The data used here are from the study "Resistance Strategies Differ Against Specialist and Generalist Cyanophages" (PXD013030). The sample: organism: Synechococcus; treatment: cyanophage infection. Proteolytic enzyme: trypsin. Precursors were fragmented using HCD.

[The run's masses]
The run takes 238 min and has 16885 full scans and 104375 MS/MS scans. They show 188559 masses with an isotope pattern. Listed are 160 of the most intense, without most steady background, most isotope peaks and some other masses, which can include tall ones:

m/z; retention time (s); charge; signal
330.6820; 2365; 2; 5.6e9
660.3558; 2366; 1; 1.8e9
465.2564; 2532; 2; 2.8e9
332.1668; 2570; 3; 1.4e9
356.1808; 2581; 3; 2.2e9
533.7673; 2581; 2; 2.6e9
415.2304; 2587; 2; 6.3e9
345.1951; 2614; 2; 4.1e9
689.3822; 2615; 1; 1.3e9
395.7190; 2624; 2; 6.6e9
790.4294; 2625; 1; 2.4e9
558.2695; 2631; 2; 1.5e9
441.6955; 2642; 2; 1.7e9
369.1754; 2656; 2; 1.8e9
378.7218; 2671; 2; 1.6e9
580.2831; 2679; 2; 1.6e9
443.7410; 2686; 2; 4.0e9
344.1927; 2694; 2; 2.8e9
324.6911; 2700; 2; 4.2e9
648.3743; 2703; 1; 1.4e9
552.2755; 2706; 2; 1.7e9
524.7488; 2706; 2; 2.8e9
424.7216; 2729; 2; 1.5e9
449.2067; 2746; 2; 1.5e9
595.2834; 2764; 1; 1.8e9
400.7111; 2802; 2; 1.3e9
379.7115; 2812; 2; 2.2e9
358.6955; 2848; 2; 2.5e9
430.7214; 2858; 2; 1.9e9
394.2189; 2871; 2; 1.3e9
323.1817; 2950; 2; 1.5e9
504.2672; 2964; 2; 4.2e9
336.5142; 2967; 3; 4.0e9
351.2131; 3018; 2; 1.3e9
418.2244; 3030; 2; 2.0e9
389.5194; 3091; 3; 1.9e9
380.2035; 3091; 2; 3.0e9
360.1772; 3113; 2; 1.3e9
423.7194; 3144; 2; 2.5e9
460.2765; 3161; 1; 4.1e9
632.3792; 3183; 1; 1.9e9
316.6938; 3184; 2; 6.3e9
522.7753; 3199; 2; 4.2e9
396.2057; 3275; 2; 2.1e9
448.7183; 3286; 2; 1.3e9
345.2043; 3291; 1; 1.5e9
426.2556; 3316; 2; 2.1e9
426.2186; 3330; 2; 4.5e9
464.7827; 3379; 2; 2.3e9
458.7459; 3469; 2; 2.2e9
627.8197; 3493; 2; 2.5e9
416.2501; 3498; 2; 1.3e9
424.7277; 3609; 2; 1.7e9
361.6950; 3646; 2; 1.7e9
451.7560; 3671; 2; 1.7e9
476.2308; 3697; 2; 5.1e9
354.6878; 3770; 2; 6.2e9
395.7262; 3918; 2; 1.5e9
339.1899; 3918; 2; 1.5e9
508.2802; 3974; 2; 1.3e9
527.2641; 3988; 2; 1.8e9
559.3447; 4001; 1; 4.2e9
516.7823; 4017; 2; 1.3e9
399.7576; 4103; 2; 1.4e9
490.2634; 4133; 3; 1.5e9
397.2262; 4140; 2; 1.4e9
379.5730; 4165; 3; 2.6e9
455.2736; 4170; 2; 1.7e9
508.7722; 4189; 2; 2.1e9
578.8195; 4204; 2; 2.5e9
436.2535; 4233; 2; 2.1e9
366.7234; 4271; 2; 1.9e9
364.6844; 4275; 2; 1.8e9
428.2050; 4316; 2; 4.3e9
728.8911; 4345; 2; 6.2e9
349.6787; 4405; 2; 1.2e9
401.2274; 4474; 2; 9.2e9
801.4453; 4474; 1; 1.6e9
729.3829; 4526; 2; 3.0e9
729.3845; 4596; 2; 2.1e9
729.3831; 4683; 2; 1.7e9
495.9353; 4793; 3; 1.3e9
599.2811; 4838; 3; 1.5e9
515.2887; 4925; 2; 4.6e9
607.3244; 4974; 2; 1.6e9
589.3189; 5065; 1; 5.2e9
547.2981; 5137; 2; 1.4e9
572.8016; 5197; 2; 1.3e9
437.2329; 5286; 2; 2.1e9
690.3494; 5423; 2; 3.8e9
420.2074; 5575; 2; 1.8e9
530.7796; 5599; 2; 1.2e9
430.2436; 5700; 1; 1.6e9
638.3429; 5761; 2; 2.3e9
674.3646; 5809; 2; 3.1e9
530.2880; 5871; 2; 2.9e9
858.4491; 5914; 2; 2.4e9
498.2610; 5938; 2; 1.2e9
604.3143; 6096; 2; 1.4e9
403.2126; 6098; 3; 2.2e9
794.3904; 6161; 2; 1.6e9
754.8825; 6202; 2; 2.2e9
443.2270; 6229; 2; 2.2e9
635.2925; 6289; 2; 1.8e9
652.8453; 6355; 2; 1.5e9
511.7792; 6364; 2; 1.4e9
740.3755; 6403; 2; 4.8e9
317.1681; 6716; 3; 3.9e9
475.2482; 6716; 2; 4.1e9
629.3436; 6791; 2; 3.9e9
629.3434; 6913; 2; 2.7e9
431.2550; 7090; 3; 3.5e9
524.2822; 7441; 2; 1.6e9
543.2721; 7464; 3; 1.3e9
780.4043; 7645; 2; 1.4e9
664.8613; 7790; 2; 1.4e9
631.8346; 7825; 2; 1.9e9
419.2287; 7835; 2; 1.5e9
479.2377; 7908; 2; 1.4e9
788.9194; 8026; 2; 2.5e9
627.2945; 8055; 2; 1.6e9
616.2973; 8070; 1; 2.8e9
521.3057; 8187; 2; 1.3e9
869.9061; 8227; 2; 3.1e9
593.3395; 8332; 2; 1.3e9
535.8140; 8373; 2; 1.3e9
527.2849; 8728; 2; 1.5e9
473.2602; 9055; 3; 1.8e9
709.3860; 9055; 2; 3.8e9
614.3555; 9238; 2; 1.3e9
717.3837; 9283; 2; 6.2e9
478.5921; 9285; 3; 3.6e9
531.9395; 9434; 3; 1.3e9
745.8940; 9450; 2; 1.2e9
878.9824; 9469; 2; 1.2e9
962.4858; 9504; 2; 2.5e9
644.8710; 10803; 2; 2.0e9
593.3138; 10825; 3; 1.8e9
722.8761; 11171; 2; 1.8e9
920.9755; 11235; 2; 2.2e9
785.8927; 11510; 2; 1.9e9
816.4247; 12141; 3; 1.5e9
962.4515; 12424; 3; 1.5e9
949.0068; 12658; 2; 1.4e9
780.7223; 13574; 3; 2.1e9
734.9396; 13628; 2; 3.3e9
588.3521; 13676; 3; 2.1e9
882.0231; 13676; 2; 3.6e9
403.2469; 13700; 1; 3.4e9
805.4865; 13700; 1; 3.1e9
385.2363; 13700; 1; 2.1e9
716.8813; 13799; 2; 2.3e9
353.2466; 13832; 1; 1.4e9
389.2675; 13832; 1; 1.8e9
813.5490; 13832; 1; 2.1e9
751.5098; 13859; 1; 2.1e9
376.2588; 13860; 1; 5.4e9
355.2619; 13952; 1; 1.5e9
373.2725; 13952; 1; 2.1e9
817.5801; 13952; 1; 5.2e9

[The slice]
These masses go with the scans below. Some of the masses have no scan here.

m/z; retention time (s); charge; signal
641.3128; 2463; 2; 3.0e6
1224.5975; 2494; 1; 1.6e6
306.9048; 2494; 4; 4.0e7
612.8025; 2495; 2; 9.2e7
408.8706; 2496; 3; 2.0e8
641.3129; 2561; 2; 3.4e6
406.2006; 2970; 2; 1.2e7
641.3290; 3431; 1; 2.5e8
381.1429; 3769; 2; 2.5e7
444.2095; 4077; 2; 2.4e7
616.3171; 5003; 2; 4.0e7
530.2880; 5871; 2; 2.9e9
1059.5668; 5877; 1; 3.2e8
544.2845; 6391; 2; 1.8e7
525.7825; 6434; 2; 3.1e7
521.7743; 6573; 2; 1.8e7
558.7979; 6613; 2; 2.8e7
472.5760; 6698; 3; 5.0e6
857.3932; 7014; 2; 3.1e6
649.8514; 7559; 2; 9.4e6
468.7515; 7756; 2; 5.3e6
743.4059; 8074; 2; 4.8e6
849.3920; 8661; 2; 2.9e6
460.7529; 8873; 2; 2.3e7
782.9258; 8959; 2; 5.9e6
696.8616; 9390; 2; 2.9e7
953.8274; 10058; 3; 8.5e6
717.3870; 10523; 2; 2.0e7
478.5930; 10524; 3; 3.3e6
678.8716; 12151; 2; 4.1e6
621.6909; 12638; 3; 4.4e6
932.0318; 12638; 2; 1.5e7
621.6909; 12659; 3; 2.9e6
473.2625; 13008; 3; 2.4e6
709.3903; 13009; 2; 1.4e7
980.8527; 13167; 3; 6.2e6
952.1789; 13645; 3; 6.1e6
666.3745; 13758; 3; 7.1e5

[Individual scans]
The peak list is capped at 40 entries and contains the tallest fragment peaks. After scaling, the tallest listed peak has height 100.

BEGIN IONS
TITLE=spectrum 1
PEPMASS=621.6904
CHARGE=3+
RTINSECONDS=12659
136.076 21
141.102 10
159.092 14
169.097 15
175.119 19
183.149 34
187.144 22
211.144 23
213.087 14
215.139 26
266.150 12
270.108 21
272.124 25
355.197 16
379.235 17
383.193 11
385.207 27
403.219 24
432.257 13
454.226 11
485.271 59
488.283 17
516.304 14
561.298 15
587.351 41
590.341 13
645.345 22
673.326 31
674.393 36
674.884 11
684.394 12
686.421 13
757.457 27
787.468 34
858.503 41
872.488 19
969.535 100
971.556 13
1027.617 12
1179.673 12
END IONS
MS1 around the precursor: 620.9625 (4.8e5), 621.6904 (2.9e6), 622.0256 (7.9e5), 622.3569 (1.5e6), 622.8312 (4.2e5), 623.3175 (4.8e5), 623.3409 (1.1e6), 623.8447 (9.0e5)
Fragment matches: 175.119 y(1) +R | 488.283 y(4) +EAI | 587.351 y(5) +V | 757.457 y(7) +GI | 379.235 y(7)(2+) | 872.488 y(8) +D | 969.535 y(9) +P | 485.271 y(9)(2+) | 1179.673 y(11) +PL | 590.341 y(11)(2+) | 674.393 y(13)(2+) +PA | 787.468 y(15)(2+) +LI | 403.219 b(4) | 516.304 b(5) +I | 684.394 b(7) +PA | 272.124 b(3)-18 | 385.207 b(4)-18 | 141.102 internal PA-28 | 169.097 internal PA | 183.149 internal IP-28 | 187.144 internal TL-28 | 211.144 internal IP | 213.087 internal PD | 215.139 internal TL | 266.150 internal PAP | 270.108 internal PDG | 383.193 internal LPDG
Sequences that fit:
- STTLIPAPLPDGIVEAIR (very strong)

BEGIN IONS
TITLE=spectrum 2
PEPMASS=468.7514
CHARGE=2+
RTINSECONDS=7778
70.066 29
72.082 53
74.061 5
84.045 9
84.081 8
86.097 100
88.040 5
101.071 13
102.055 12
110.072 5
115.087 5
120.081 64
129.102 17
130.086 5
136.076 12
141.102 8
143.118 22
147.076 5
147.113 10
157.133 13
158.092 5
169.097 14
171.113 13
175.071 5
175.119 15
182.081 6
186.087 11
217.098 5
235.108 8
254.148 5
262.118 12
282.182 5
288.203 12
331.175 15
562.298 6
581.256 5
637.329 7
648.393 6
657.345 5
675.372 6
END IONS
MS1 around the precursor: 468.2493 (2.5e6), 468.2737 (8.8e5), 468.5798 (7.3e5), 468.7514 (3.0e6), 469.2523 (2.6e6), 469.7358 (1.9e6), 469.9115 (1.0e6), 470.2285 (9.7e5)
Fragment matches: 147.113 y(1) +K | 562.298 y(5) | 675.372 y(6) +L | 262.118 b(2) +FN | 129.102 y(1)-18 | 130.086 y(1)-17 | 331.175 y(2)-18 | 143.118 internal LG-28 | 171.113 internal LG | 72.082 imm V | 84.081 imm K-17 | 86.097 imm L/I | 120.081 imm F
Sequences that fit:
- FNLGVGW[Oxidation]K (weak)

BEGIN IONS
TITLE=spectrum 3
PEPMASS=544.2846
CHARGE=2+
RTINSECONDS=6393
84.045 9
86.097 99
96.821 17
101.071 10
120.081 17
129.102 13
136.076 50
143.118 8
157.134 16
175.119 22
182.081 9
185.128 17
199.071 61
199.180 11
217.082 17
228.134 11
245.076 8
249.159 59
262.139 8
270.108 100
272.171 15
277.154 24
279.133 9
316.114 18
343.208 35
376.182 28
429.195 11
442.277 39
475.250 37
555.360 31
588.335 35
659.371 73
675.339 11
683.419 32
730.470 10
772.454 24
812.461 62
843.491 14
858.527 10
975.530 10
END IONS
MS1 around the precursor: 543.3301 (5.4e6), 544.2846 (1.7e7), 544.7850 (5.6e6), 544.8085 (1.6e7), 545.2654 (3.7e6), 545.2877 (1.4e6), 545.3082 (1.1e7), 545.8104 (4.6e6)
Fragment matches: 262.139 y(2) +DK | 376.182 y(3) +N | 475.250 y(4) +V | 588.335 y(5) +I | 659.371 y(6) +A | 772.454 y(7) +L | 843.491 y(8) +A | 245.076 b(2) +DT[Formyl] | 316.114 b(3) +A | 429.195 b(4) +L | 129.102 y(1)-18 | 217.082 a(2) | 86.097 imm L/I
Sequences that fit:
- DT[Formyl]ALAIVNDK (moderate)
- [Formyl]-DTALAIVNDK (very weak)
Positional isomers that this scan does not fully resolve.

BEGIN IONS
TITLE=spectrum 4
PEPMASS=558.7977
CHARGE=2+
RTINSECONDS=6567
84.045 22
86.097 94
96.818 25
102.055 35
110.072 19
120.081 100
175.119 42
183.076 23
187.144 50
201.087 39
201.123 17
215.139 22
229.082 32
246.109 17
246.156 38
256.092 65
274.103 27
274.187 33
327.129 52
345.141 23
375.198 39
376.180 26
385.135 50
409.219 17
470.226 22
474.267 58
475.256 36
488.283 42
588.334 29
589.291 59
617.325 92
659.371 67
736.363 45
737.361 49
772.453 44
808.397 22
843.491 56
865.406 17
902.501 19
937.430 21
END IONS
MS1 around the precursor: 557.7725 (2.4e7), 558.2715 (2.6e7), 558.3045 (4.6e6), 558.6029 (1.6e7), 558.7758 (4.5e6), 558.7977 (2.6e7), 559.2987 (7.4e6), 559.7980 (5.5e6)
Fragment matches: 376.180 y(3) +NDK | 588.334 y(5) +IV | 659.371 y(6) +A | 772.453 y(7) +L | 843.491 y(8) +A | 274.103 b(2) +[Carbamidomethyl]-DT | 345.141 b(3) +A | 256.092 b(2)-18 | 327.129 b(3)-18 | 246.109 a(2) | 86.097 imm L/I
Sequences that fit:
- [Carbamidomethyl]-DTALAIVNDK (weak)
- D[Carbamidomethyl]TALAIVNDK (very weak)
Positional isomers that this scan does not fully resolve.

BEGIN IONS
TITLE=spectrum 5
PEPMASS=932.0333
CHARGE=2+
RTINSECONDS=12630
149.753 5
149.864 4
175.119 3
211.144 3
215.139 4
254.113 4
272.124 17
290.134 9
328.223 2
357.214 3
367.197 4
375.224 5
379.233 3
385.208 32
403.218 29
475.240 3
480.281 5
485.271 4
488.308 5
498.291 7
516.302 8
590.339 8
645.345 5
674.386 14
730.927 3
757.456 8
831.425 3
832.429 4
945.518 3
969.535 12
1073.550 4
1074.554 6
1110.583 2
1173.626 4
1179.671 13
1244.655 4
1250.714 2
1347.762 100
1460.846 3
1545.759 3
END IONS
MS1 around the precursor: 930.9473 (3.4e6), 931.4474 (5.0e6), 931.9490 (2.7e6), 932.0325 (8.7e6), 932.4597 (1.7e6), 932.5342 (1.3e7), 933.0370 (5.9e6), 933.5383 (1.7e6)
The same neutral mass as scan 1, at another charge and at about the same time. Shared peaks include scan 1's b(5), y(1), y(7), y(9), y(9)(2+), y(11), y(11)(2+) and y(13)(2+).
Fragment matches: 175.119 y(1) +R | 757.456 y(7) | 969.535 y(9) +PD | 485.271 y(9)(2+) | 1179.671 y(11) +PL | 590.339 y(11)(2+) | 1250.714 y(12) +A | 1347.762 y(13) +P | 674.386 y(13)(2+) | 1460.846 y(14) +I | 730.927 y(14)(2+) | 290.134 b(3) +STT | 403.218 b(4) +L | 516.302 b(5) +I | 272.124 b(3)-18 | 385.208 b(4)-18 | 498.291 b(5)-18 | 375.224 a(4) | 488.308 a(5) | 211.144 internal IP | 215.139 internal TL | 328.223 internal TLI | 379.233 internal IPAP
Sequences that fit:
- STTLIPAPLPDGIVEAIR (strong)

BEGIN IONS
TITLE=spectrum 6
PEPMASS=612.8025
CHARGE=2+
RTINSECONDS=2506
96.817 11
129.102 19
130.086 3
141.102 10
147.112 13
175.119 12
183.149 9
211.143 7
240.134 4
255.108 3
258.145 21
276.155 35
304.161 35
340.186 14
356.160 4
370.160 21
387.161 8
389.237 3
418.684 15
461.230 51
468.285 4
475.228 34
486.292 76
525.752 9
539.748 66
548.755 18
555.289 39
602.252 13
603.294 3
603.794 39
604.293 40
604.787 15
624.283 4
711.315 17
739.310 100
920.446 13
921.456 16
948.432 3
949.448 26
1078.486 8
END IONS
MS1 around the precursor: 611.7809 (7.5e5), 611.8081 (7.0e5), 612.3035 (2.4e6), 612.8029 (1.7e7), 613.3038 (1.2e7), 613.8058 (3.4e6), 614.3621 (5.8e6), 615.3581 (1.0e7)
Fragment matches: 147.112 y(1) +K | 276.155 y(2) +E | 389.237 y(3) +I | 486.292 y(4) +P | 555.289 y(9)(2+) | 387.161 b(3) +DRD | 602.252 b(5) +SQ | 739.310 b(6) +H | 370.160 b(6)(2+) | 418.684 b(7)(2+) +P | 949.448 b(8) +I | 475.228 b(8)(2+) | 1078.486 b(9) +E | 539.748 b(9)(2+) | 129.102 y(1)-18 | 130.086 y(1)-17 | 258.145 y(2)-18 | 468.285 y(4)-18 | 255.108 b(2)-17 | 711.315 a(6) | 921.456 a(8) | 603.794 p-18(2+) | 604.293 p-17(2+) | 183.149 internal PI-28 | 211.143 internal PI | 340.186 internal PIE
Sequences that fit:
- DRDSQHPIEK (very strong)

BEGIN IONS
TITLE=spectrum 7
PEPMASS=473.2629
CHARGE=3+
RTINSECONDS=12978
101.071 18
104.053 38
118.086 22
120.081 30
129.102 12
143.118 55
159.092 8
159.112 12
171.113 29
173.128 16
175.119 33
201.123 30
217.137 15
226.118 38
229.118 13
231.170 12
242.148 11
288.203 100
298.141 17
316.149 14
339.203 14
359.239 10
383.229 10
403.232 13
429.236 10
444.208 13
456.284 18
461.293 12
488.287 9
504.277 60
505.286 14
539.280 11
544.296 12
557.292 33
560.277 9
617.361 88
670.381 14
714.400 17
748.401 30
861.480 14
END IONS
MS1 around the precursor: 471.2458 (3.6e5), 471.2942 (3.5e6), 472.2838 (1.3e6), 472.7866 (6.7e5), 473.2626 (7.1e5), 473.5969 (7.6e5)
Fragment matches: 175.119 y(1) +R | 288.203 y(2) +L | 403.232 y(3) +D | 504.277 y(4) +T | 617.361 y(5) +L | 748.401 y(6) +M | 861.480 y(7) +L | 229.118 b(2) +ID | 316.149 b(3) +S | 429.236 b(4) +L | 557.292 b(5) +Q | 670.381 b(6) +L | 298.141 b(3)-18 | 539.280 b(5)-18 | 201.123 a(2) | 242.148 internal LQ | 444.208 internal DSLQ | 101.071 imm Q | 104.053 imm M
Sequences that fit:
- IDSLQLMLTDLR (very strong)

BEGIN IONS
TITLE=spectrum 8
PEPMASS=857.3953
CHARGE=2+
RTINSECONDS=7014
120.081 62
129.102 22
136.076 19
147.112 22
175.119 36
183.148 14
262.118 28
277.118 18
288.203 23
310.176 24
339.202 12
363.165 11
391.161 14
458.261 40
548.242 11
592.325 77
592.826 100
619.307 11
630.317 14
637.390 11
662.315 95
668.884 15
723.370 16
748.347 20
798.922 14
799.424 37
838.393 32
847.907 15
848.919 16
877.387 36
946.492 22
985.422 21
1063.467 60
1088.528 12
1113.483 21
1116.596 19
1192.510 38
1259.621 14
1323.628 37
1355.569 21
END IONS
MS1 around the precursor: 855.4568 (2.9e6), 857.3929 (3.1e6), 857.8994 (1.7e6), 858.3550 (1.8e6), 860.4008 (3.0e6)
Fragment matches: 147.112 y(1) +K | 310.176 y(2) +Y | 723.370 y(6) | 838.393 y(7) +N[Deamidated] | 985.422 y(8) +M[Oxidation] | 1113.483 y(9) +Q | 1323.628 y(11) +PI | 662.315 y(11)(2+) | 262.118 b(3) +GGF | 391.161 b(4) +E | 129.102 y(1)-18 | 548.242 y(9)-18(2+) | 1259.621 y(11)-64 | 630.317 y(11)-64(2+) | 363.165 a(4) | 339.202 internal PIQ | 120.081 imm F | 136.076 imm Y
Sequences that fit:
- GGFEPIQM[Oxidation]N[Deamidated]GQEVYK (very strong)

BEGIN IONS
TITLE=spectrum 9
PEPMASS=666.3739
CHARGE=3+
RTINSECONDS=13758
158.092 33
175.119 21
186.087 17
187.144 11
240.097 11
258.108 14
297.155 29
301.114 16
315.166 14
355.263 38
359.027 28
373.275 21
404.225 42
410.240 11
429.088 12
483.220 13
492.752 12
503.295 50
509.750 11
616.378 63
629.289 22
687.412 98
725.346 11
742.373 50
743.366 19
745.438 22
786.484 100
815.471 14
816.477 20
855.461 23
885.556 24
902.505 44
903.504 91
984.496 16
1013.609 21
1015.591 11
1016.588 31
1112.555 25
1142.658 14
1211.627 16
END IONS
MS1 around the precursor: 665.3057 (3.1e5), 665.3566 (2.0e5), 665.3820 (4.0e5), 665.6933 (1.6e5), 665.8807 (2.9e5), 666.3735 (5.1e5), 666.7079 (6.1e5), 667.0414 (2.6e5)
Fragment matches: 175.119 y(1) +R | 404.225 y(3) +TQ | 503.295 y(4) +V | 616.378 y(5) +L | 687.412 y(6) +A | 786.484 y(7) +V | 885.556 y(8) +V | 1013.609 y(9) +Q | 1142.658 y(10) +E | 186.087 b(2) +[Carbamidomethyl]-GA | 301.114 b(3) +D | 629.289 b(6) +SLQ | 742.373 b(7) +L | 855.461 b(8) +L | 984.496 b(9) +E | 1112.555 b(10) +Q | 1211.627 b(11) +V | 483.220 b(5)-18 | 725.346 b(7)-17 | 158.092 a(2) | 240.097 internal EQ-18 | 258.108 internal EQ
Sequences that fit:
- [Carbamidomethyl]-GADSLQLLEQVVALVTQR (weak)
- GAD[Carbamidomethyl]SLQLLEQVVALVTQR (very weak)
Positional isomers that this scan does not fully resolve.

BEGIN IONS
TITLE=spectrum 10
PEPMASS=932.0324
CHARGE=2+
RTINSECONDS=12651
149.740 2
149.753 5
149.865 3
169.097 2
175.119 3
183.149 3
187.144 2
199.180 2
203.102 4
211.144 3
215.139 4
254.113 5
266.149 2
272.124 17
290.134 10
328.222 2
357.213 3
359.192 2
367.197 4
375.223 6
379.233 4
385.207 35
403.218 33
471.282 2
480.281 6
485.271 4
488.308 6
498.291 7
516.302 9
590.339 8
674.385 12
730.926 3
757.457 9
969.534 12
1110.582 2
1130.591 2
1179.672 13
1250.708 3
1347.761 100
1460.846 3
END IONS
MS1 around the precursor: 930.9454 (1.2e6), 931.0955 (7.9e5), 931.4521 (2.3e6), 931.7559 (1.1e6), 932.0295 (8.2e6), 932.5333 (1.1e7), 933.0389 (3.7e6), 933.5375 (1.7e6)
Same neutral mass as scan 1, at another charge and at about the same time. The peaks in common include scan 1's b(5), y(1), y(7), y(9), y(9)(2+), y(11), y(11)(2+) and y(13)(2+).
Fragment matches: 175.119 y(1) +R | 757.457 y(7) | 969.534 y(9) +PD | 485.271 y(9)(2+) | 1179.672 y(11) +PL | 590.339 y(11)(2+) | 1250.708 y(12) +A | 1347.761 y(13) +P | 674.385 y(13)(2+) | 1460.846 y(14) +I | 730.926 y(14)(2+) | 290.134 b(3) +STT | 403.218 b(4) +L | 516.302 b(5) +I | 272.124 b(3)-18 | 385.207 b(4)-18 | 498.291 b(5)-18 | 375.223 a(4) | 488.308 a(5) | 169.097 internal PA | 183.149 internal IP-28 | 187.144 internal TL-28 | 203.102 internal TT | 211.144 internal IP | 215.139 internal TL | 266.149 internal PAP | 328.222 internal TLI | 379.233 internal IPAP
Sequences that fit:
- STTLIPAPLPDGIVEAIR (strong)

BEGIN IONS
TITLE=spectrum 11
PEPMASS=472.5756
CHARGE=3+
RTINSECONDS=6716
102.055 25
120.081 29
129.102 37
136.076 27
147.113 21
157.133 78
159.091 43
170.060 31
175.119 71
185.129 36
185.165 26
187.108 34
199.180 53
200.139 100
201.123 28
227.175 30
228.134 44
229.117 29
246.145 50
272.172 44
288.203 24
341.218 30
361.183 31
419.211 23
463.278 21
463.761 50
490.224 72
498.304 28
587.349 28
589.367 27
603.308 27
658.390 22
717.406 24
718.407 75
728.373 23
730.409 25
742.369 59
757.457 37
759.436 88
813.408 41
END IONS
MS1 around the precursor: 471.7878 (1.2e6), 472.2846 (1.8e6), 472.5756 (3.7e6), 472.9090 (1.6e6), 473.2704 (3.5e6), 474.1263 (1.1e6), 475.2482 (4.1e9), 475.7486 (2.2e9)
Fragment matches: 175.119 y(1) +R | 361.183 y(3) +AD | 490.224 y(4) +E | 603.308 y(5) +L | 498.304 b(4) | 742.369 b(6) +ED | 813.408 b(7) +A | 102.055 imm E
Sequences that fit:
- RVEIEDALEADR (very strong)

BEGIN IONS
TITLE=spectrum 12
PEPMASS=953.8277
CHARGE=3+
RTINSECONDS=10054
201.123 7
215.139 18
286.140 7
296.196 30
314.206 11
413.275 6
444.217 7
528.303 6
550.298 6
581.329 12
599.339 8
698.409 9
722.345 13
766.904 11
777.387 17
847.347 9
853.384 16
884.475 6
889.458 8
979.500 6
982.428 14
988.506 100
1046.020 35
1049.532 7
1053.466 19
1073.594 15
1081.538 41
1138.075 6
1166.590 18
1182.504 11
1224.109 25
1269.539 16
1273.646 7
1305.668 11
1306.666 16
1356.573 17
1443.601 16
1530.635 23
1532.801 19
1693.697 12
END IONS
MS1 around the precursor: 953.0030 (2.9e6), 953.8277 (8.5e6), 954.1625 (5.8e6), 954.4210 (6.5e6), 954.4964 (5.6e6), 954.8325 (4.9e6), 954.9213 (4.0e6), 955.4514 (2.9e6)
Fragment matches: 777.387 y(7) | 1049.532 y(10) +SGK | 1532.801 y(15) | 766.904 y(15)(2+) | 889.458 y(18)(2+) +GST | 988.506 y(20)(2+) +PT | 1046.020 y(21)(2+) +D | 1081.538 y(22)(2+) +A | 1138.075 y(23)(2+) +L | 1166.590 y(24)(2+) +G | 1224.109 y(25)(2+) +D | 1273.646 y(26)(2+) +V | 201.123 b(2) +VT | 314.206 b(3) +L | 413.275 b(4) +V | 528.303 b(5) +D | 698.409 b(7) +GL | 884.475 b(9) +AD | 979.500 y(20)-18(2+) | 296.196 b(3)-18 | 286.140 internal DGL
Sequences that fit:
- VTLVDGLADPTGSTPLTTASGKPFEAGTR (strong)
Probable co-eluting peptide: TLYSSSSEAEMGDLFDR/2 at m/z 954.42, with 215.139 b(2) | 550.298 y(4) | 722.345 y(6) | 853.384 y(7) | 982.428 y(8) | 1053.466 y(9) | 1182.504 y(10) | 1269.539 y(11) | 1356.573 y(12) | 1443.601 y(13) | 1530.635 y(14) | 1693.697 y(15)

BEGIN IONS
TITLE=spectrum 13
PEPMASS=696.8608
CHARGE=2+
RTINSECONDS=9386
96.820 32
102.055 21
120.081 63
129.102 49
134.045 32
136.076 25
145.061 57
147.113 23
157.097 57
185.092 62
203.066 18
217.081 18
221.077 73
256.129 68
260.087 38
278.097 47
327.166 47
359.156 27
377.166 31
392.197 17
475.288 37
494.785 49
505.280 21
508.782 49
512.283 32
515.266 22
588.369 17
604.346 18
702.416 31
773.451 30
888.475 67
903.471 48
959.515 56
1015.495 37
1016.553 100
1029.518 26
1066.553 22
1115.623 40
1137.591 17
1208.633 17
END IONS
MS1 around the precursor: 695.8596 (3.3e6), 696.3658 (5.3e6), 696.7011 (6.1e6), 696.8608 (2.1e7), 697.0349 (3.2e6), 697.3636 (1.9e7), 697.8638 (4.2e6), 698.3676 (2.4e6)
Fragment matches: 134.045 y(1) +D | 221.077 y(2) +S | 278.097 y(3) +G | 377.166 y(4) +V | 1066.553 y(10) | 1137.591 y(11) +A | 1208.633 y(12) +A | 185.092 b(2) +SP | 256.129 b(3) +A | 327.166 b(4) +A | 512.283 b(6) +GK | 903.471 b(9) +PFF | 1016.553 b(10) +L | 508.782 b(10)(2+) | 1115.623 b(11) +V | 203.066 y(2)-18 | 260.087 y(3)-18 | 359.156 y(4)-18 | 157.097 a(2) | 145.061 internal GS | 392.197 internal PFF | 505.280 internal PFFL | 604.346 internal PFFLV | 120.081 imm F
Sequences that fit:
- SPAAGKPFFLVGSD (very strong)

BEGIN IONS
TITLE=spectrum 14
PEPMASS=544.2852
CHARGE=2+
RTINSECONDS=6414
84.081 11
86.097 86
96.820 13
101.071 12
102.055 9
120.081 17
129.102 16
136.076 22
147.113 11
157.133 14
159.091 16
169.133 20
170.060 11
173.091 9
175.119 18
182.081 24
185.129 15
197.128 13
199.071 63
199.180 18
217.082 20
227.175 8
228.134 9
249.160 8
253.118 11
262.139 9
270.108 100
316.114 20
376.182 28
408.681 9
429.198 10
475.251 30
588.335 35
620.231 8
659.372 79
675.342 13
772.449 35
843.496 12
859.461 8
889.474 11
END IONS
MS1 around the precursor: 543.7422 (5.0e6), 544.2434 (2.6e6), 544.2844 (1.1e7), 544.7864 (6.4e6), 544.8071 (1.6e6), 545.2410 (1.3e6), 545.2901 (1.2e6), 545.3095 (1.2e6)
Fragment matches: 147.113 y(1) +K | 262.139 y(2) +D | 376.182 y(3) +N | 475.251 y(4) +V | 588.335 y(5) +I | 659.372 y(6) +A | 772.449 y(7) +L | 843.496 y(8) +A | 316.114 b(3) +DT[Formyl]A | 429.198 b(4) +L | 129.102 y(1)-18 | 217.082 a(2) | 157.133 internal AL-28 | 185.129 internal AL | 84.081 imm K-17 | 86.097 imm L/I
Sequences that fit:
- DT[Formyl]ALAIVNDK (very weak)
- [Formyl]-DTALAIVNDK (very weak)
Positional isomers that this scan does not fully resolve.

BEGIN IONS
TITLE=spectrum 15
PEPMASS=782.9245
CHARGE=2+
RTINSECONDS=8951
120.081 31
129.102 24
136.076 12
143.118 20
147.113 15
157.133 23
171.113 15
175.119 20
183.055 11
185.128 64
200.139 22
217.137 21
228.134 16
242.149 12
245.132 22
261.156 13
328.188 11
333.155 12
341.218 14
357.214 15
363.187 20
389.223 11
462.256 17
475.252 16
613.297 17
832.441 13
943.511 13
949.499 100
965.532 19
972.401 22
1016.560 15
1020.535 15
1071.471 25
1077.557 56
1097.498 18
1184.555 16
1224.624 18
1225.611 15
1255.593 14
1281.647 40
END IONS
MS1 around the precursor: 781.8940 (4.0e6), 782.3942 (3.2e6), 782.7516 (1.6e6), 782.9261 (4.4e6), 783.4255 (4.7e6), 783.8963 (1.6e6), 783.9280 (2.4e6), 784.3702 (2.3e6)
Fragment matches: 147.113 y(1) +K | 363.187 y(3) +SQ[Deamidated] | 462.256 y(4) +V | 949.499 y(8) | 475.252 y(8)(2+) | 1020.535 y(9) +A | 1077.557 y(10) +G | 1224.624 y(11) +F | 1281.647 y(12) +G | 185.128 b(2) +LA | 341.218 b(4) +VG | 129.102 y(1)-18 | 157.133 a(2) | 143.118 internal AV-28 | 171.113 internal AV | 228.134 internal AVG | 333.155 internal GFGA | 120.081 imm F | 136.076 imm Y
Sequences that fit:
- LAVGFGAPQYVVSQ[Deamidated]K (very strong)

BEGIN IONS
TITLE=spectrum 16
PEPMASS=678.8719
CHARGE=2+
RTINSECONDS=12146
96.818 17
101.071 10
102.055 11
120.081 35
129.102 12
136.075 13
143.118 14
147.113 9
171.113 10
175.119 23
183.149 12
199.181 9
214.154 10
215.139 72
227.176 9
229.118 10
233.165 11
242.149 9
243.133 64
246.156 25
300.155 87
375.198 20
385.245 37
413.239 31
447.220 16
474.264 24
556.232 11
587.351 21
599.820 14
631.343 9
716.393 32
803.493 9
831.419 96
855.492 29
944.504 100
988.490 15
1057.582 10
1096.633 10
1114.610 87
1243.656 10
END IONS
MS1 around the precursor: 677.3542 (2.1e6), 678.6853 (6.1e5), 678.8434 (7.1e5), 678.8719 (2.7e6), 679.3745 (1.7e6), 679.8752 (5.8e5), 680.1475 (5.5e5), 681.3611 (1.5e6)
Fragment matches: 175.119 y(1) +R | 246.156 y(2) +A | 375.198 y(3) +E | 474.264 y(4) +V | 587.351 y(5) +L | 716.393 y(6) +E | 831.419 y(7) +D | 944.504 y(8) +L | 1057.582 y(9) +L | 1114.610 y(10) +G | 1243.656 y(11) +E | 243.133 b(2) +LE | 300.155 b(3) +G | 413.239 b(4) +L | 215.139 a(2) | 385.245 a(4) | 143.118 internal GL-28 | 171.113 internal GL | 199.181 internal LL-28 | 227.176 internal LL | 229.118 internal LD | 102.055 imm E
Sequences that fit:
- LEGLLDELVEAR (very strong)

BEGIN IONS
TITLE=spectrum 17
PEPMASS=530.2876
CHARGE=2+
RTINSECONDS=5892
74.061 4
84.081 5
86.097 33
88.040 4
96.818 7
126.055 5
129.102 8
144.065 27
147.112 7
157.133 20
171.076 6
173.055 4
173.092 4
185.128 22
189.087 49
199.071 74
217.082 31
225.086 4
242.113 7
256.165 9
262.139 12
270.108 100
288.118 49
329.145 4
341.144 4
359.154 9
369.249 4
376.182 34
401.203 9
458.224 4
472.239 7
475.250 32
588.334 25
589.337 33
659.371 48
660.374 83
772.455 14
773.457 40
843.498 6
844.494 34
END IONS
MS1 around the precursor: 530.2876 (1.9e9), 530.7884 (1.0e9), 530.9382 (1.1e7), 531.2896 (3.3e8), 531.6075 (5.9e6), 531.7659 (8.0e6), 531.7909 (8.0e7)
Fragment matches: 147.112 y(1) +K | 262.139 y(2) +D | 376.182 y(3) +N | 475.250 y(4) +V | 588.334 y(5) +I | 659.371 y(6) +A | 772.455 y(7) +L | 843.498 y(8) +A | 217.082 b(2) +DT | 288.118 b(3) +A | 401.203 b(4) +L | 472.239 b(5) +A | 129.102 y(1)-18 | 359.154 y(3)-17 | 458.224 y(4)-17 | 199.071 b(2)-18 | 270.108 b(3)-18 | 88.040 a(1) | 189.087 a(2) | 157.133 internal AL-28 | 173.092 internal TA | 185.128 internal AL | 256.165 internal ALA | 329.145 internal VND | 369.249 internal ALAI | 74.061 imm T | 84.081 imm K-17 | 86.097 imm L/I
Sequences that fit:
- DTALAIVNDK (very strong)

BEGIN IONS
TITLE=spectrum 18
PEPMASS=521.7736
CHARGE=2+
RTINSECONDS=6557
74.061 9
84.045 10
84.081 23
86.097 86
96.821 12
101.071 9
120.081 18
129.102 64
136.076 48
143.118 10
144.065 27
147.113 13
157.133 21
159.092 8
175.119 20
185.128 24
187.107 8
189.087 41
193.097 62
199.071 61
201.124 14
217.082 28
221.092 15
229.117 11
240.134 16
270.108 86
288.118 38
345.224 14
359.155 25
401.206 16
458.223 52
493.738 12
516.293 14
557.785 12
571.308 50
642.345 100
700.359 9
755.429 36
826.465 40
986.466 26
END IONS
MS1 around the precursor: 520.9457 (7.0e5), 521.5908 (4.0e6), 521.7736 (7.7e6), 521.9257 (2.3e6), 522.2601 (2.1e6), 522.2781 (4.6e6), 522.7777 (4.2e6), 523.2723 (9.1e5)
Compared with scan 17, this peptide measures about 17.03 Da lighter. The peaks in common include scan 17's b(2), b(3), b(4) and y(1). Moved by the same mass: that scan's y(3) to 359.155, y(4) to 458.223, y(5) to 571.308, y(6) to 642.345, y(7) to 755.429.
Fragment matches: 147.113 y(1) +K | 359.155 y(3) +N[Ammonia-loss]D | 458.223 y(4) +V | 571.308 y(5) +I | 642.345 y(6) +A | 755.429 y(7) +L | 826.465 y(8) +A | 217.082 b(2) +DT | 288.118 b(3) +A | 401.206 b(4) +L | 129.102 y(1)-18 | 199.071 b(2)-18 | 270.108 b(3)-18 | 189.087 a(2) | 157.133 internal AL-28 | 185.128 internal AL | 74.061 imm T | 84.081 imm K-17 | 86.097 imm L/I
Sequences that fit:
- DTALAIVN[Ammonia-loss]DK (moderate)

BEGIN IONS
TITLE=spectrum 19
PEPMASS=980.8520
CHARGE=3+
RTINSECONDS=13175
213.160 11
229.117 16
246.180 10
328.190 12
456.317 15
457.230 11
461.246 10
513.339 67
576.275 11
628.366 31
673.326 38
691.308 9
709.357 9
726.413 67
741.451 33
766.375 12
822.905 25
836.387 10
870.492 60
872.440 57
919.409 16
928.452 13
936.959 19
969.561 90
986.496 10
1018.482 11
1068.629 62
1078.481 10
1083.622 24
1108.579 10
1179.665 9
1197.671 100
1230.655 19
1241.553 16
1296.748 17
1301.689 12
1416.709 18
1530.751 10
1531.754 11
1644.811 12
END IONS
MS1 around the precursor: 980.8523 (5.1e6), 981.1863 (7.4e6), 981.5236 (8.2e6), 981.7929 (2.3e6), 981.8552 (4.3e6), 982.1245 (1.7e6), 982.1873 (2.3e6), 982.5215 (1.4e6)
Fragment matches: 246.180 y(2) +VK | 456.317 y(4) +PI | 513.339 y(5) +G | 628.366 y(6) +D | 741.451 y(7) +L | 870.492 y(8) +E | 969.561 y(9) +V | 1068.629 y(10) +V | 1197.671 y(11) +E | 1296.748 y(12) +V | 213.160 b(2) +VL | 328.190 b(3) +D | 457.230 b(4) +E | 726.413 b(6) +LR | 1083.622 b(9) +PFL | 1230.655 b(10) +M[Oxidation] | 1301.689 b(11) +A | 1416.709 b(12) +D | 1530.751 b(14) +GG | 1644.811 b(15) +N | 822.905 b(15)(2+) | 872.440 b(16)(2+) +V | 936.959 b(17)(2+) +E | 986.496 b(18)(2+) +V | 1179.665 y(11)-18 | 928.452 b(17)-17(2+) | 229.117 internal LD | 691.308 internal PFLM[Oxidation]AD | 1531.754 b(14)+i
Sequences that fit:
- VLDELRPFLM[Oxidation]ADGGNVEVVELDGPIVK (very strong)

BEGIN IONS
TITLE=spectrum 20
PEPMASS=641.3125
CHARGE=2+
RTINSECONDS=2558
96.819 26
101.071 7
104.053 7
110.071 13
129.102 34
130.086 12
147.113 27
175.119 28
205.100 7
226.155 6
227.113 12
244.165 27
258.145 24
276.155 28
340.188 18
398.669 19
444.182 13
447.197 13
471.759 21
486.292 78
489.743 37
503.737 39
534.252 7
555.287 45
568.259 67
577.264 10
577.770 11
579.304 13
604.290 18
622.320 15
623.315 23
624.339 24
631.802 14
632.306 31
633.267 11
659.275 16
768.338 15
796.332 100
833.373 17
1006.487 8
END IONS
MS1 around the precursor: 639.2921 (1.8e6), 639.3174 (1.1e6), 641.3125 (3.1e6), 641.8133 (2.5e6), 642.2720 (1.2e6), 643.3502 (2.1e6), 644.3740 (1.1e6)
Against scan 6, this peptide measures about 57.02 Da heavier. The peaks in common include that scan's y(1), y(2), y(4) and y(9)(2+). Shifted by that mass, divided by the ion's charge: scan 6's b(3) to 444.182, b(5) to 659.275, b(6) to 796.332, b(6)(2+) to 398.669, b(7)(2+) to 447.197.
Fragment matches: 147.113 y(1) +K | 276.155 y(2) +E | 486.292 y(4) +PI | 555.287 y(9)(2+) | 444.182 b(3) +[Carbamidomethyl]-DRD | 659.275 b(5) +SQ | 796.332 b(6) +H | 398.669 b(6)(2+) | 447.197 b(7)(2+) +P | 503.737 b(8)(2+) +I | 568.259 b(9)(2+) +E | 129.102 y(1)-18 | 130.086 y(1)-17 | 258.145 y(2)-18 | 768.338 a(6) | 632.306 p-18(2+) | 340.188 internal PIE | 101.071 imm Q | 110.071 imm H
Sequences that fit:
- [Carbamidomethyl]-DRDSQHPIEK (weak)
- D[Carbamidomethyl]RDSQHPIEK (very weak)
Positional isomers that this scan does not fully resolve.

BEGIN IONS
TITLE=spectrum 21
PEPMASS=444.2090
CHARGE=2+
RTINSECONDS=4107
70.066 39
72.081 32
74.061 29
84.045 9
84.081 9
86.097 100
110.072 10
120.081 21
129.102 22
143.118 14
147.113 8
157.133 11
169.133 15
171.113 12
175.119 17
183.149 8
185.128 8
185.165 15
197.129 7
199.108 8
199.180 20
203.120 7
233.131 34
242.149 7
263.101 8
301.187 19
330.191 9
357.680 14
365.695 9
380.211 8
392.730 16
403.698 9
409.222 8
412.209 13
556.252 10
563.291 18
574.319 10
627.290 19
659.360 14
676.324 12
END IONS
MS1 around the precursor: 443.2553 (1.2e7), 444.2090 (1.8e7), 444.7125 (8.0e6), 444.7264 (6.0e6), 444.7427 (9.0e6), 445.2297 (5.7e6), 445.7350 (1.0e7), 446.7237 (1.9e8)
Fragment matches: 175.119 y(1) +R | 409.222 y(3) +FS | 556.252 y(4) +M[Oxidation] | 627.290 y(5) +A | 563.291 y(5)-64 | 197.129 b(2)-64 | 233.131 a(2) | 412.209 p-64(2+) | 86.097 imm L/I | 120.081 imm F
Sequences that fit:
- M[Oxidation]LAM[Oxidation]FSR (very strong)

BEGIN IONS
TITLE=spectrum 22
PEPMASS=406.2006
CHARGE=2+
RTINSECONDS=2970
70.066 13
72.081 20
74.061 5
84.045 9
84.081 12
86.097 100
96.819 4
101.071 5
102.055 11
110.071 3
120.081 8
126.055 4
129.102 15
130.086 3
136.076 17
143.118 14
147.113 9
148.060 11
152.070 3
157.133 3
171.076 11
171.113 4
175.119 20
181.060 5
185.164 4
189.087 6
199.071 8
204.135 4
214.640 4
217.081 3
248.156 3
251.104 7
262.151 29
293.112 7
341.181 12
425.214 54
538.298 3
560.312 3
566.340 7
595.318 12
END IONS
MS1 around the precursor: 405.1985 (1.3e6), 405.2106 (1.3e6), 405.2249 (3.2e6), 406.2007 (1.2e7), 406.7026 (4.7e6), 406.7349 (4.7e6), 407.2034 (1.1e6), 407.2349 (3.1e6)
Fragment matches: 175.119 y(1) +R | 262.151 y(2) +S | 425.214 y(3) +Y | 538.298 y(4) +L | 595.318 y(5) +G | 217.081 b(2) +ES | 199.071 b(2)-18 | 102.055 a(1) | 189.087 a(2) | 143.118 internal GL-28 | 171.113 internal GL | 251.104 internal YS | 84.045 imm E-18 | 86.097 imm L/I | 136.076 imm Y
Sequences that fit:
- ESGLYSR (very strong)

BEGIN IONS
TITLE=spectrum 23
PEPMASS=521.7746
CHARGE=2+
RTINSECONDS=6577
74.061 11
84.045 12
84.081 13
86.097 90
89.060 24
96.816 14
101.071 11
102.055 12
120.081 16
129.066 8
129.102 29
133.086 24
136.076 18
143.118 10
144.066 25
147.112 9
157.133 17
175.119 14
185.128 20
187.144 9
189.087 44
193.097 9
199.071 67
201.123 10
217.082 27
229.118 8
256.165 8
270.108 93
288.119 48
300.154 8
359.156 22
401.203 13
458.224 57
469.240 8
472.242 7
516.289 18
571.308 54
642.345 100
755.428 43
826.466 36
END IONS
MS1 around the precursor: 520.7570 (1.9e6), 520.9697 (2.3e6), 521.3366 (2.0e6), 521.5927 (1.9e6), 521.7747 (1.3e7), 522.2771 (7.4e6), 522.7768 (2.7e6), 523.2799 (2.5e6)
Relative to scan 17, the neutral mass is about 17.03 Da lighter. Shared peaks include that scan's b(2), b(3), b(4), b(5) and y(1). Moved by the same mass: that scan's y(3) to 359.156, y(4) to 458.224, y(5) to 571.308, y(6) to 642.345, y(7) to 755.428.
Fragment matches: 147.112 y(1) +K | 359.156 y(3) +N[Ammonia-loss]D | 458.224 y(4) +V | 571.308 y(5) +I | 642.345 y(6) +A | 755.428 y(7) +L | 826.466 y(8) +A | 217.082 b(2) +DT | 288.119 b(3) +A | 401.203 b(4) +L | 472.242 b(5) +A | 129.102 y(1)-18 | 199.071 b(2)-18 | 270.108 b(3)-18 | 189.087 a(2) | 157.133 internal AL-28 | 185.128 internal AL | 256.165 internal ALA | 74.061 imm T | 84.081 imm K-17 | 86.097 imm L/I
Sequences that fit:
- DTALAIVN[Ammonia-loss]DK (moderate)

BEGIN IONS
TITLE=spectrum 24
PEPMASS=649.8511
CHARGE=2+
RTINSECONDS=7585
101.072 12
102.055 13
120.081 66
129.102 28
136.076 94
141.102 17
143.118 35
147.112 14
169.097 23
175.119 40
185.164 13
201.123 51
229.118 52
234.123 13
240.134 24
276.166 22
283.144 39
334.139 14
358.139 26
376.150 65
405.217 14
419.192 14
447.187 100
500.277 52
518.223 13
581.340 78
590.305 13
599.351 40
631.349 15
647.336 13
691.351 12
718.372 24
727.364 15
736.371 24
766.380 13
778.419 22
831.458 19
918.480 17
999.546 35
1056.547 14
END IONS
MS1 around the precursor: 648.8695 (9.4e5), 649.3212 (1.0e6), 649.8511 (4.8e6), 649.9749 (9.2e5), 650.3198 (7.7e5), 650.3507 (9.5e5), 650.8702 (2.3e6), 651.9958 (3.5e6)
Fragment matches: 147.112 y(1) +K | 647.336 y(6) | 718.372 y(7) +A | 831.458 y(8) +L | 999.546 y(10) +PA | 500.277 y(10)(2+) | 229.118 b(2) +DI | 129.102 y(1)-18 | 201.123 a(2) | 240.134 internal APA
Sequences that fit:
- DIAPALALNTN[Deamidated]GK (moderate)
- DIAPALALN[Deamidated]TNGK (very weak)
Positional isomers that this scan does not fully resolve.

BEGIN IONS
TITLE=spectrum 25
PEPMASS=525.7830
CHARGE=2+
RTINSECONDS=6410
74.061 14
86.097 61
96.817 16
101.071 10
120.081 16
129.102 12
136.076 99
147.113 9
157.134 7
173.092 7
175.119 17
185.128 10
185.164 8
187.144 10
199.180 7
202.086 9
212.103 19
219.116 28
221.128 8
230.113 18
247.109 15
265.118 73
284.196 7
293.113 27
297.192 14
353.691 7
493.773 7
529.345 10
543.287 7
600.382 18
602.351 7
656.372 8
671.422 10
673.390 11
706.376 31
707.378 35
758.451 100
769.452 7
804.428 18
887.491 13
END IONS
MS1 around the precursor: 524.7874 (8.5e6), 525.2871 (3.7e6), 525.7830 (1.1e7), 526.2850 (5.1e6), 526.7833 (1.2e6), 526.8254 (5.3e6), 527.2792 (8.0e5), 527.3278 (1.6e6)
Fragment matches: 175.119 y(1) +R | 529.345 y(4) +QLL | 600.382 y(5) +A | 671.422 y(6) +A | 758.451 y(7) +S | 887.491 y(8) +E | 293.113 b(2) +YE | 265.118 a(2) | 212.103 internal SAA-18 | 230.113 internal SAA | 86.097 imm L/I | 101.071 imm Q | 136.076 imm Y
Sequences that fit:
- YESAAQLLR (very strong)

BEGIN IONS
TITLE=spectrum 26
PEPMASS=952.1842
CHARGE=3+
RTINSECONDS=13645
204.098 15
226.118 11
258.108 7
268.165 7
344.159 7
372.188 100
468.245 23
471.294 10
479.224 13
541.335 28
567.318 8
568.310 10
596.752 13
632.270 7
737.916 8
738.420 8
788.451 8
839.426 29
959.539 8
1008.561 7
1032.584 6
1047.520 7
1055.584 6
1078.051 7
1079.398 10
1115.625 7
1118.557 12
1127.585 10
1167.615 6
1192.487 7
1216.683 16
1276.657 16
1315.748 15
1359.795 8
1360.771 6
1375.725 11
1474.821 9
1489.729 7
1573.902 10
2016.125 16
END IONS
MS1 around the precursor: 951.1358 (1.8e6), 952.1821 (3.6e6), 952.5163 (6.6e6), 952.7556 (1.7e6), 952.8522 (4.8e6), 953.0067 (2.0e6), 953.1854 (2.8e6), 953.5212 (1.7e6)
Fragment matches: 204.098 y(2) +GQ | 372.188 y(4) +PA | 568.310 y(6) +PV | 839.426 y(9) +PSS | 1032.584 b(9) | 567.318 b(10)(2+) +T | 1359.795 b(12) +LL | 1474.821 b(13) +D | 737.916 b(13)(2+) | 1573.902 b(14) +V | 2016.125 b(18) | 1008.561 b(18)(2+) | 258.108 y(3)-17 | 1115.625 b(10)-18 | 226.118 internal PAG | 268.165 internal VPA | 344.159 internal SQQ | 468.245 internal PSSPV | 738.420 b(13)(2+)+i
Sequences that fit:
- LQLAHQLLDTLLDVSQQVPSSPVPAGQ (strong)

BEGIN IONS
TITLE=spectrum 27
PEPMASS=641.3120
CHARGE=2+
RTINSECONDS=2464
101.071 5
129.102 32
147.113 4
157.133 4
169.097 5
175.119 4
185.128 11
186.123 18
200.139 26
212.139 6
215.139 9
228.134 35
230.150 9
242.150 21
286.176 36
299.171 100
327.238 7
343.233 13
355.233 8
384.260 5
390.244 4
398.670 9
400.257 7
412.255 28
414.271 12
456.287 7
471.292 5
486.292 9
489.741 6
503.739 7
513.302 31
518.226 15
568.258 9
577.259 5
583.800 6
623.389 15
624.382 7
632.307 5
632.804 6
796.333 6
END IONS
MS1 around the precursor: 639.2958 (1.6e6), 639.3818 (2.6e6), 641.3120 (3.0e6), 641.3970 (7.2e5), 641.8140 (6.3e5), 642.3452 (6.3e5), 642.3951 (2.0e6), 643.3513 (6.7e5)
Fragment matches: 147.113 y(1) +K | 486.292 y(4) +PIE | 583.800 y(9)(2+) | 796.333 b(6) | 398.670 b(6)(2+) | 503.739 b(8)(2+) +PI | 568.258 b(9)(2+) +E | 129.102 y(1)-18 | 632.307 p-18(2+) | 632.804 p-17(2+) | 101.071 imm Q
Sequences that fit:
- DRDSQH[Carbamidomethyl]PIEK (very weak)
- DRD[Carbamidomethyl]SQHPIEK (very weak)
Positional isomers that this scan does not fully resolve.

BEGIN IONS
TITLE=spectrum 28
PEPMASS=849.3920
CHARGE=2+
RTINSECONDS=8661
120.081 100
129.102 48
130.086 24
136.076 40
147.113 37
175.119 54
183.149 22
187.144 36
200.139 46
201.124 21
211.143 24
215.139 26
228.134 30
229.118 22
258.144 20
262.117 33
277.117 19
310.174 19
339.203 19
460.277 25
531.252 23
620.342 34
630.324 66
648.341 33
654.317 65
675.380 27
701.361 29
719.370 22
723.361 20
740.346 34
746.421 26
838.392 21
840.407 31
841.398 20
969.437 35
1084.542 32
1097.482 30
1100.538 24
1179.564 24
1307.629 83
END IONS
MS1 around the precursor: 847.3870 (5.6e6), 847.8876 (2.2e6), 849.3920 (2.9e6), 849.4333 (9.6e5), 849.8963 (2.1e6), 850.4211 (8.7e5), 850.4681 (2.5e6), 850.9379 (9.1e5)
Compared with scan 8, the neutral mass is about 16.01 Da lighter. Shared peaks include scan 8's b(3), y(1), y(2), y(6) and y(7). Shifted by that mass, divided by the ion's charge: that scan's y(8) to 969.437, y(9) to 1097.482, y(11) to 1307.629, y(11)(2+) to 654.317.
Fragment matches: 147.113 y(1) +K | 310.174 y(2) +Y | 723.361 y(6) | 838.392 y(7) +N[Deamidated] | 969.437 y(8) +M | 1097.482 y(9) +Q | 1307.629 y(11) +PI | 654.317 y(11)(2+) | 262.117 b(3) +GGF | 129.102 y(1)-18 | 130.086 y(1)-17 | 648.341 y(5)-18 | 183.149 internal PI-28 | 201.124 internal EV-28 | 211.143 internal PI | 229.118 internal EV | 277.117 internal FE | 339.203 internal PIQ | 120.081 imm F | 136.076 imm Y
Sequences that fit:
- GGFEPIQMN[Deamidated]GQEVYK (very strong)

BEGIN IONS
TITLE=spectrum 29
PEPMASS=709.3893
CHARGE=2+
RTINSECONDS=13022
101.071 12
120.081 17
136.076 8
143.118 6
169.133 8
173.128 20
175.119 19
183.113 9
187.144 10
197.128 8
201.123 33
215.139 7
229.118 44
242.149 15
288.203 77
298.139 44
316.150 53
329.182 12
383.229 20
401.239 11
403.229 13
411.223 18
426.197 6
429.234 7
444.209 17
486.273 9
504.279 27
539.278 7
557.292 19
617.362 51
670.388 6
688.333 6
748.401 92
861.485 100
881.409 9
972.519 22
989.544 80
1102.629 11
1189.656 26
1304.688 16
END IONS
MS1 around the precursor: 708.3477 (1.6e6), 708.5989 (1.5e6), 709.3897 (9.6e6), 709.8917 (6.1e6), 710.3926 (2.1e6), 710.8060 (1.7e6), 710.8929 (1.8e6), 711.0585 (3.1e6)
The same neutral mass as scan 7, in a different charge state. The peaks in common include scan 7's b(5), y(1), y(2), y(3), y(4), y(5), y(6) and y(7).
Fragment matches: 175.119 y(1) +R | 288.203 y(2) +L | 403.229 y(3) +D | 504.279 y(4) +T | 617.362 y(5) +L | 748.401 y(6) +M | 861.485 y(7) +L | 989.544 y(8) +Q | 1102.629 y(9) +L | 1189.656 y(10) +S | 1304.688 y(11) +D | 229.118 b(2) +ID | 316.150 b(3) +S | 429.234 b(4) +L | 557.292 b(5) +Q | 972.519 y(8)-17 | 298.139 b(3)-18 | 411.223 b(4)-18 | 539.278 b(5)-18 | 201.123 a(2) | 401.239 a(4) | 187.144 internal LT-28 | 197.128 internal LT-18 | 215.139 internal LT | 242.149 internal LQ | 329.182 internal SLQ | 444.209 internal DSLQ | 486.273 internal LQLM | 101.071 imm Q
Sequences that fit:
- IDSLQLMLTDLR (very strong)

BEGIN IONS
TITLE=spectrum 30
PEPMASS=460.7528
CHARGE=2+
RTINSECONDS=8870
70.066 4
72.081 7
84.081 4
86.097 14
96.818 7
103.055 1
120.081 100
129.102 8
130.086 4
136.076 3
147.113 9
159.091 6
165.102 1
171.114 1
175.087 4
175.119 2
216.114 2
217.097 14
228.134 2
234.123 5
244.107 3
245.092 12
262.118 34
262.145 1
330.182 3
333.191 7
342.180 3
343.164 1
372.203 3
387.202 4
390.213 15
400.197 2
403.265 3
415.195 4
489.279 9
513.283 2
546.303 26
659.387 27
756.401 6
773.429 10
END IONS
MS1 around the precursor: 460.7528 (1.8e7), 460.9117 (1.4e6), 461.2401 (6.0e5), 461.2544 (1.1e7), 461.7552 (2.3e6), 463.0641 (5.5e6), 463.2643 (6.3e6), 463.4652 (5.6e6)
Fragment matches: 147.113 y(1) +K | 333.191 y(2) +W | 390.213 y(3) +G | 489.279 y(4) +V | 546.303 y(5) +G | 659.387 y(6) +L | 773.429 y(7) +N | 262.118 b(2) +FN | 129.102 y(1)-18 | 130.086 y(1)-17 | 372.203 y(3)-18 | 756.401 y(7)-17 | 244.107 b(2)-18 | 245.092 b(2)-17 | 415.195 b(4)-17 | 513.283 b(5)-18 | 234.123 a(2) | 171.114 internal LG | 228.134 internal NL | 400.197 internal GVGW | 72.081 imm V | 84.081 imm K-17 | 86.097 imm L/I | 120.081 imm F | 159.091 imm W
Sequences that fit:
- FNLGVGWK (very strong)

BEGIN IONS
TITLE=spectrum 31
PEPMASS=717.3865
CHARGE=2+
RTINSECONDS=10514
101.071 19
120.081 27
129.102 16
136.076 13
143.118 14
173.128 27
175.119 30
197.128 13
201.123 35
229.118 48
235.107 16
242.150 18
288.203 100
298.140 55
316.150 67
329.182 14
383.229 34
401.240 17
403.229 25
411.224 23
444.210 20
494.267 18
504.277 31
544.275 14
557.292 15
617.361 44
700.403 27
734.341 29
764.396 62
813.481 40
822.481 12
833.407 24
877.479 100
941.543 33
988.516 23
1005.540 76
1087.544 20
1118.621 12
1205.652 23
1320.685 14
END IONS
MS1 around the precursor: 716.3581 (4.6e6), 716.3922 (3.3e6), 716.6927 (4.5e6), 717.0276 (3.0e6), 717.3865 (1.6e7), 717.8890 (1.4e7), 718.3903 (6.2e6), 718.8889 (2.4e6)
Relative to scan 7, the neutral mass is about 15.99 Da heavier. Shared peaks include scan 7's b(2), b(3), b(5), y(1), y(2), y(3), y(4) and y(5). Moved by the same mass: that scan's y(6) to 764.396, y(7) to 877.479.
Fragment matches: 175.119 y(1) +R | 288.203 y(2) +L | 403.229 y(3) +D | 504.277 y(4) +T | 617.361 y(5) +L | 764.396 y(6) +M[Oxidation] | 877.479 y(7) +L | 1005.540 y(8) +Q | 1118.621 y(9) +L | 1205.652 y(10) +S | 1320.685 y(11) +D | 229.118 b(2) +ID | 316.150 b(3) +S | 557.292 b(5) +LQ | 813.481 y(7)-64 | 941.543 y(8)-64 | 988.516 y(8)-17 | 494.267 y(8)-18(2+) | 298.140 b(3)-18 | 411.224 b(4)-18 | 201.123 a(2) | 242.150 internal LQ | 329.182 internal SLQ | 444.210 internal DSLQ | 101.071 imm Q
Sequences that fit:
- IDSLQLM[Oxidation]LTDLR (very strong)

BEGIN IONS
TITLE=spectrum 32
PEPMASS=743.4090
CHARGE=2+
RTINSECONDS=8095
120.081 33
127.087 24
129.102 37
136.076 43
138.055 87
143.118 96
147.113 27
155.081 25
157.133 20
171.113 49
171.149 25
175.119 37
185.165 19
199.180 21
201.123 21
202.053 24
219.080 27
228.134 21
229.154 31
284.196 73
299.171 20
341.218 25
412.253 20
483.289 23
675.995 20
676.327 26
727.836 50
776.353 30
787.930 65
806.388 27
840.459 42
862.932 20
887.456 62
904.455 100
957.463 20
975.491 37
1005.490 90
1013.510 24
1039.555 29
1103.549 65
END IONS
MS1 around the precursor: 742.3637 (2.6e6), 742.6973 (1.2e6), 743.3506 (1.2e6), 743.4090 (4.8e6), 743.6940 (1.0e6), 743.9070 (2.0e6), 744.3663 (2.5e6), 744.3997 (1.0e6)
Fragment matches: 175.119 y(1) +R | 904.455 y(8) | 975.491 y(9) +A | 1103.549 y(11) +GA | 171.113 b(2) +VA | 284.196 b(3) +L | 840.459 y(8)-64 | 1039.555 y(11)-64 | 143.118 a(2) | 228.134 internal VGA | 299.171 internal VGAA | 341.218 internal ALVG
Sequences that fit:
- VALVGAAPAVM[Oxidation]DSLR (strong)

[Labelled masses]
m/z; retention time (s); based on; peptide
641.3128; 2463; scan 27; DRDSQH[Carbamidomethyl]PIEK (only a guess)
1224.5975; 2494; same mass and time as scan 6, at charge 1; DRDSQHPIEK
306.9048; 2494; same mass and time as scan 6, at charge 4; DRDSQHPIEK
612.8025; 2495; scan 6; DRDSQHPIEK
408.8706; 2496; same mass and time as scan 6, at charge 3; DRDSQHPIEK
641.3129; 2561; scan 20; [Carbamidomethyl]-DRDSQHPIEK (site uncertain)
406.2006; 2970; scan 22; ESGLYSR
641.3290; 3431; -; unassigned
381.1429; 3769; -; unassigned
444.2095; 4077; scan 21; M[Oxidation]LAM[Oxidation]FSR
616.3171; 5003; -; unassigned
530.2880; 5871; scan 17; DTALAIVNDK
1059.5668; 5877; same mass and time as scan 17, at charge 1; DTALAIVNDK
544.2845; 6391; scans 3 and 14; DT[Formyl]ALAIVNDK (site uncertain)
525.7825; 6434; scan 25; YESAAQLLR
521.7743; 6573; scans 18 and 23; DTALAIVN[Ammonia-loss]DK (uncertain)
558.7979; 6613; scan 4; [Carbamidomethyl]-DTALAIVNDK (uncertain)
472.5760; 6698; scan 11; RVEIEDALEADR
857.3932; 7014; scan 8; GGFEPIQM[Oxidation]N[Deamidated]GQEVYK
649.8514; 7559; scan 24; DIAPALALNTN[Deamidated]GK (site uncertain)
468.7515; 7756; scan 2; FNLGVGW[Oxidation]K (only a guess)
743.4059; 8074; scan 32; VALVGAAPAVM[Oxidation]DSLR
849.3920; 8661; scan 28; GGFEPIQMN[Deamidated]GQEVYK
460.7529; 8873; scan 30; FNLGVGWK
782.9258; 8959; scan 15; LAVGFGAPQYVVSQ[Deamidated]K
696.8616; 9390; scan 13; SPAAGKPFFLVGSD
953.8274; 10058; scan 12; VTLVDGLADPTGSTPLTTASGKPFEAGTR
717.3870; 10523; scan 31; IDSLQLM[Oxidation]LTDLR
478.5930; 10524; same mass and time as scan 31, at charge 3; IDSLQLM[Oxidation]LTDLR
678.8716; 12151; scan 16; LEGLLDELVEAR
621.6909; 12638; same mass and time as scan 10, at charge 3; STTLIPAPLPDGIVEAIR
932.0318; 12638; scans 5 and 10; STTLIPAPLPDGIVEAIR
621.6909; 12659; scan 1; STTLIPAPLPDGIVEAIR
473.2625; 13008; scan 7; IDSLQLMLTDLR
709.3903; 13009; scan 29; IDSLQLMLTDLR
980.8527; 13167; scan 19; VLDELRPFLM[Oxidation]ADGGNVEVVELDGPIVK
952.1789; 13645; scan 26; LQLAHQLLDTLLDVSQQVPSSPVPAGQ
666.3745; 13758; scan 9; [Carbamidomethyl]-GADSLQLLEQVVALVTQR (only a guess)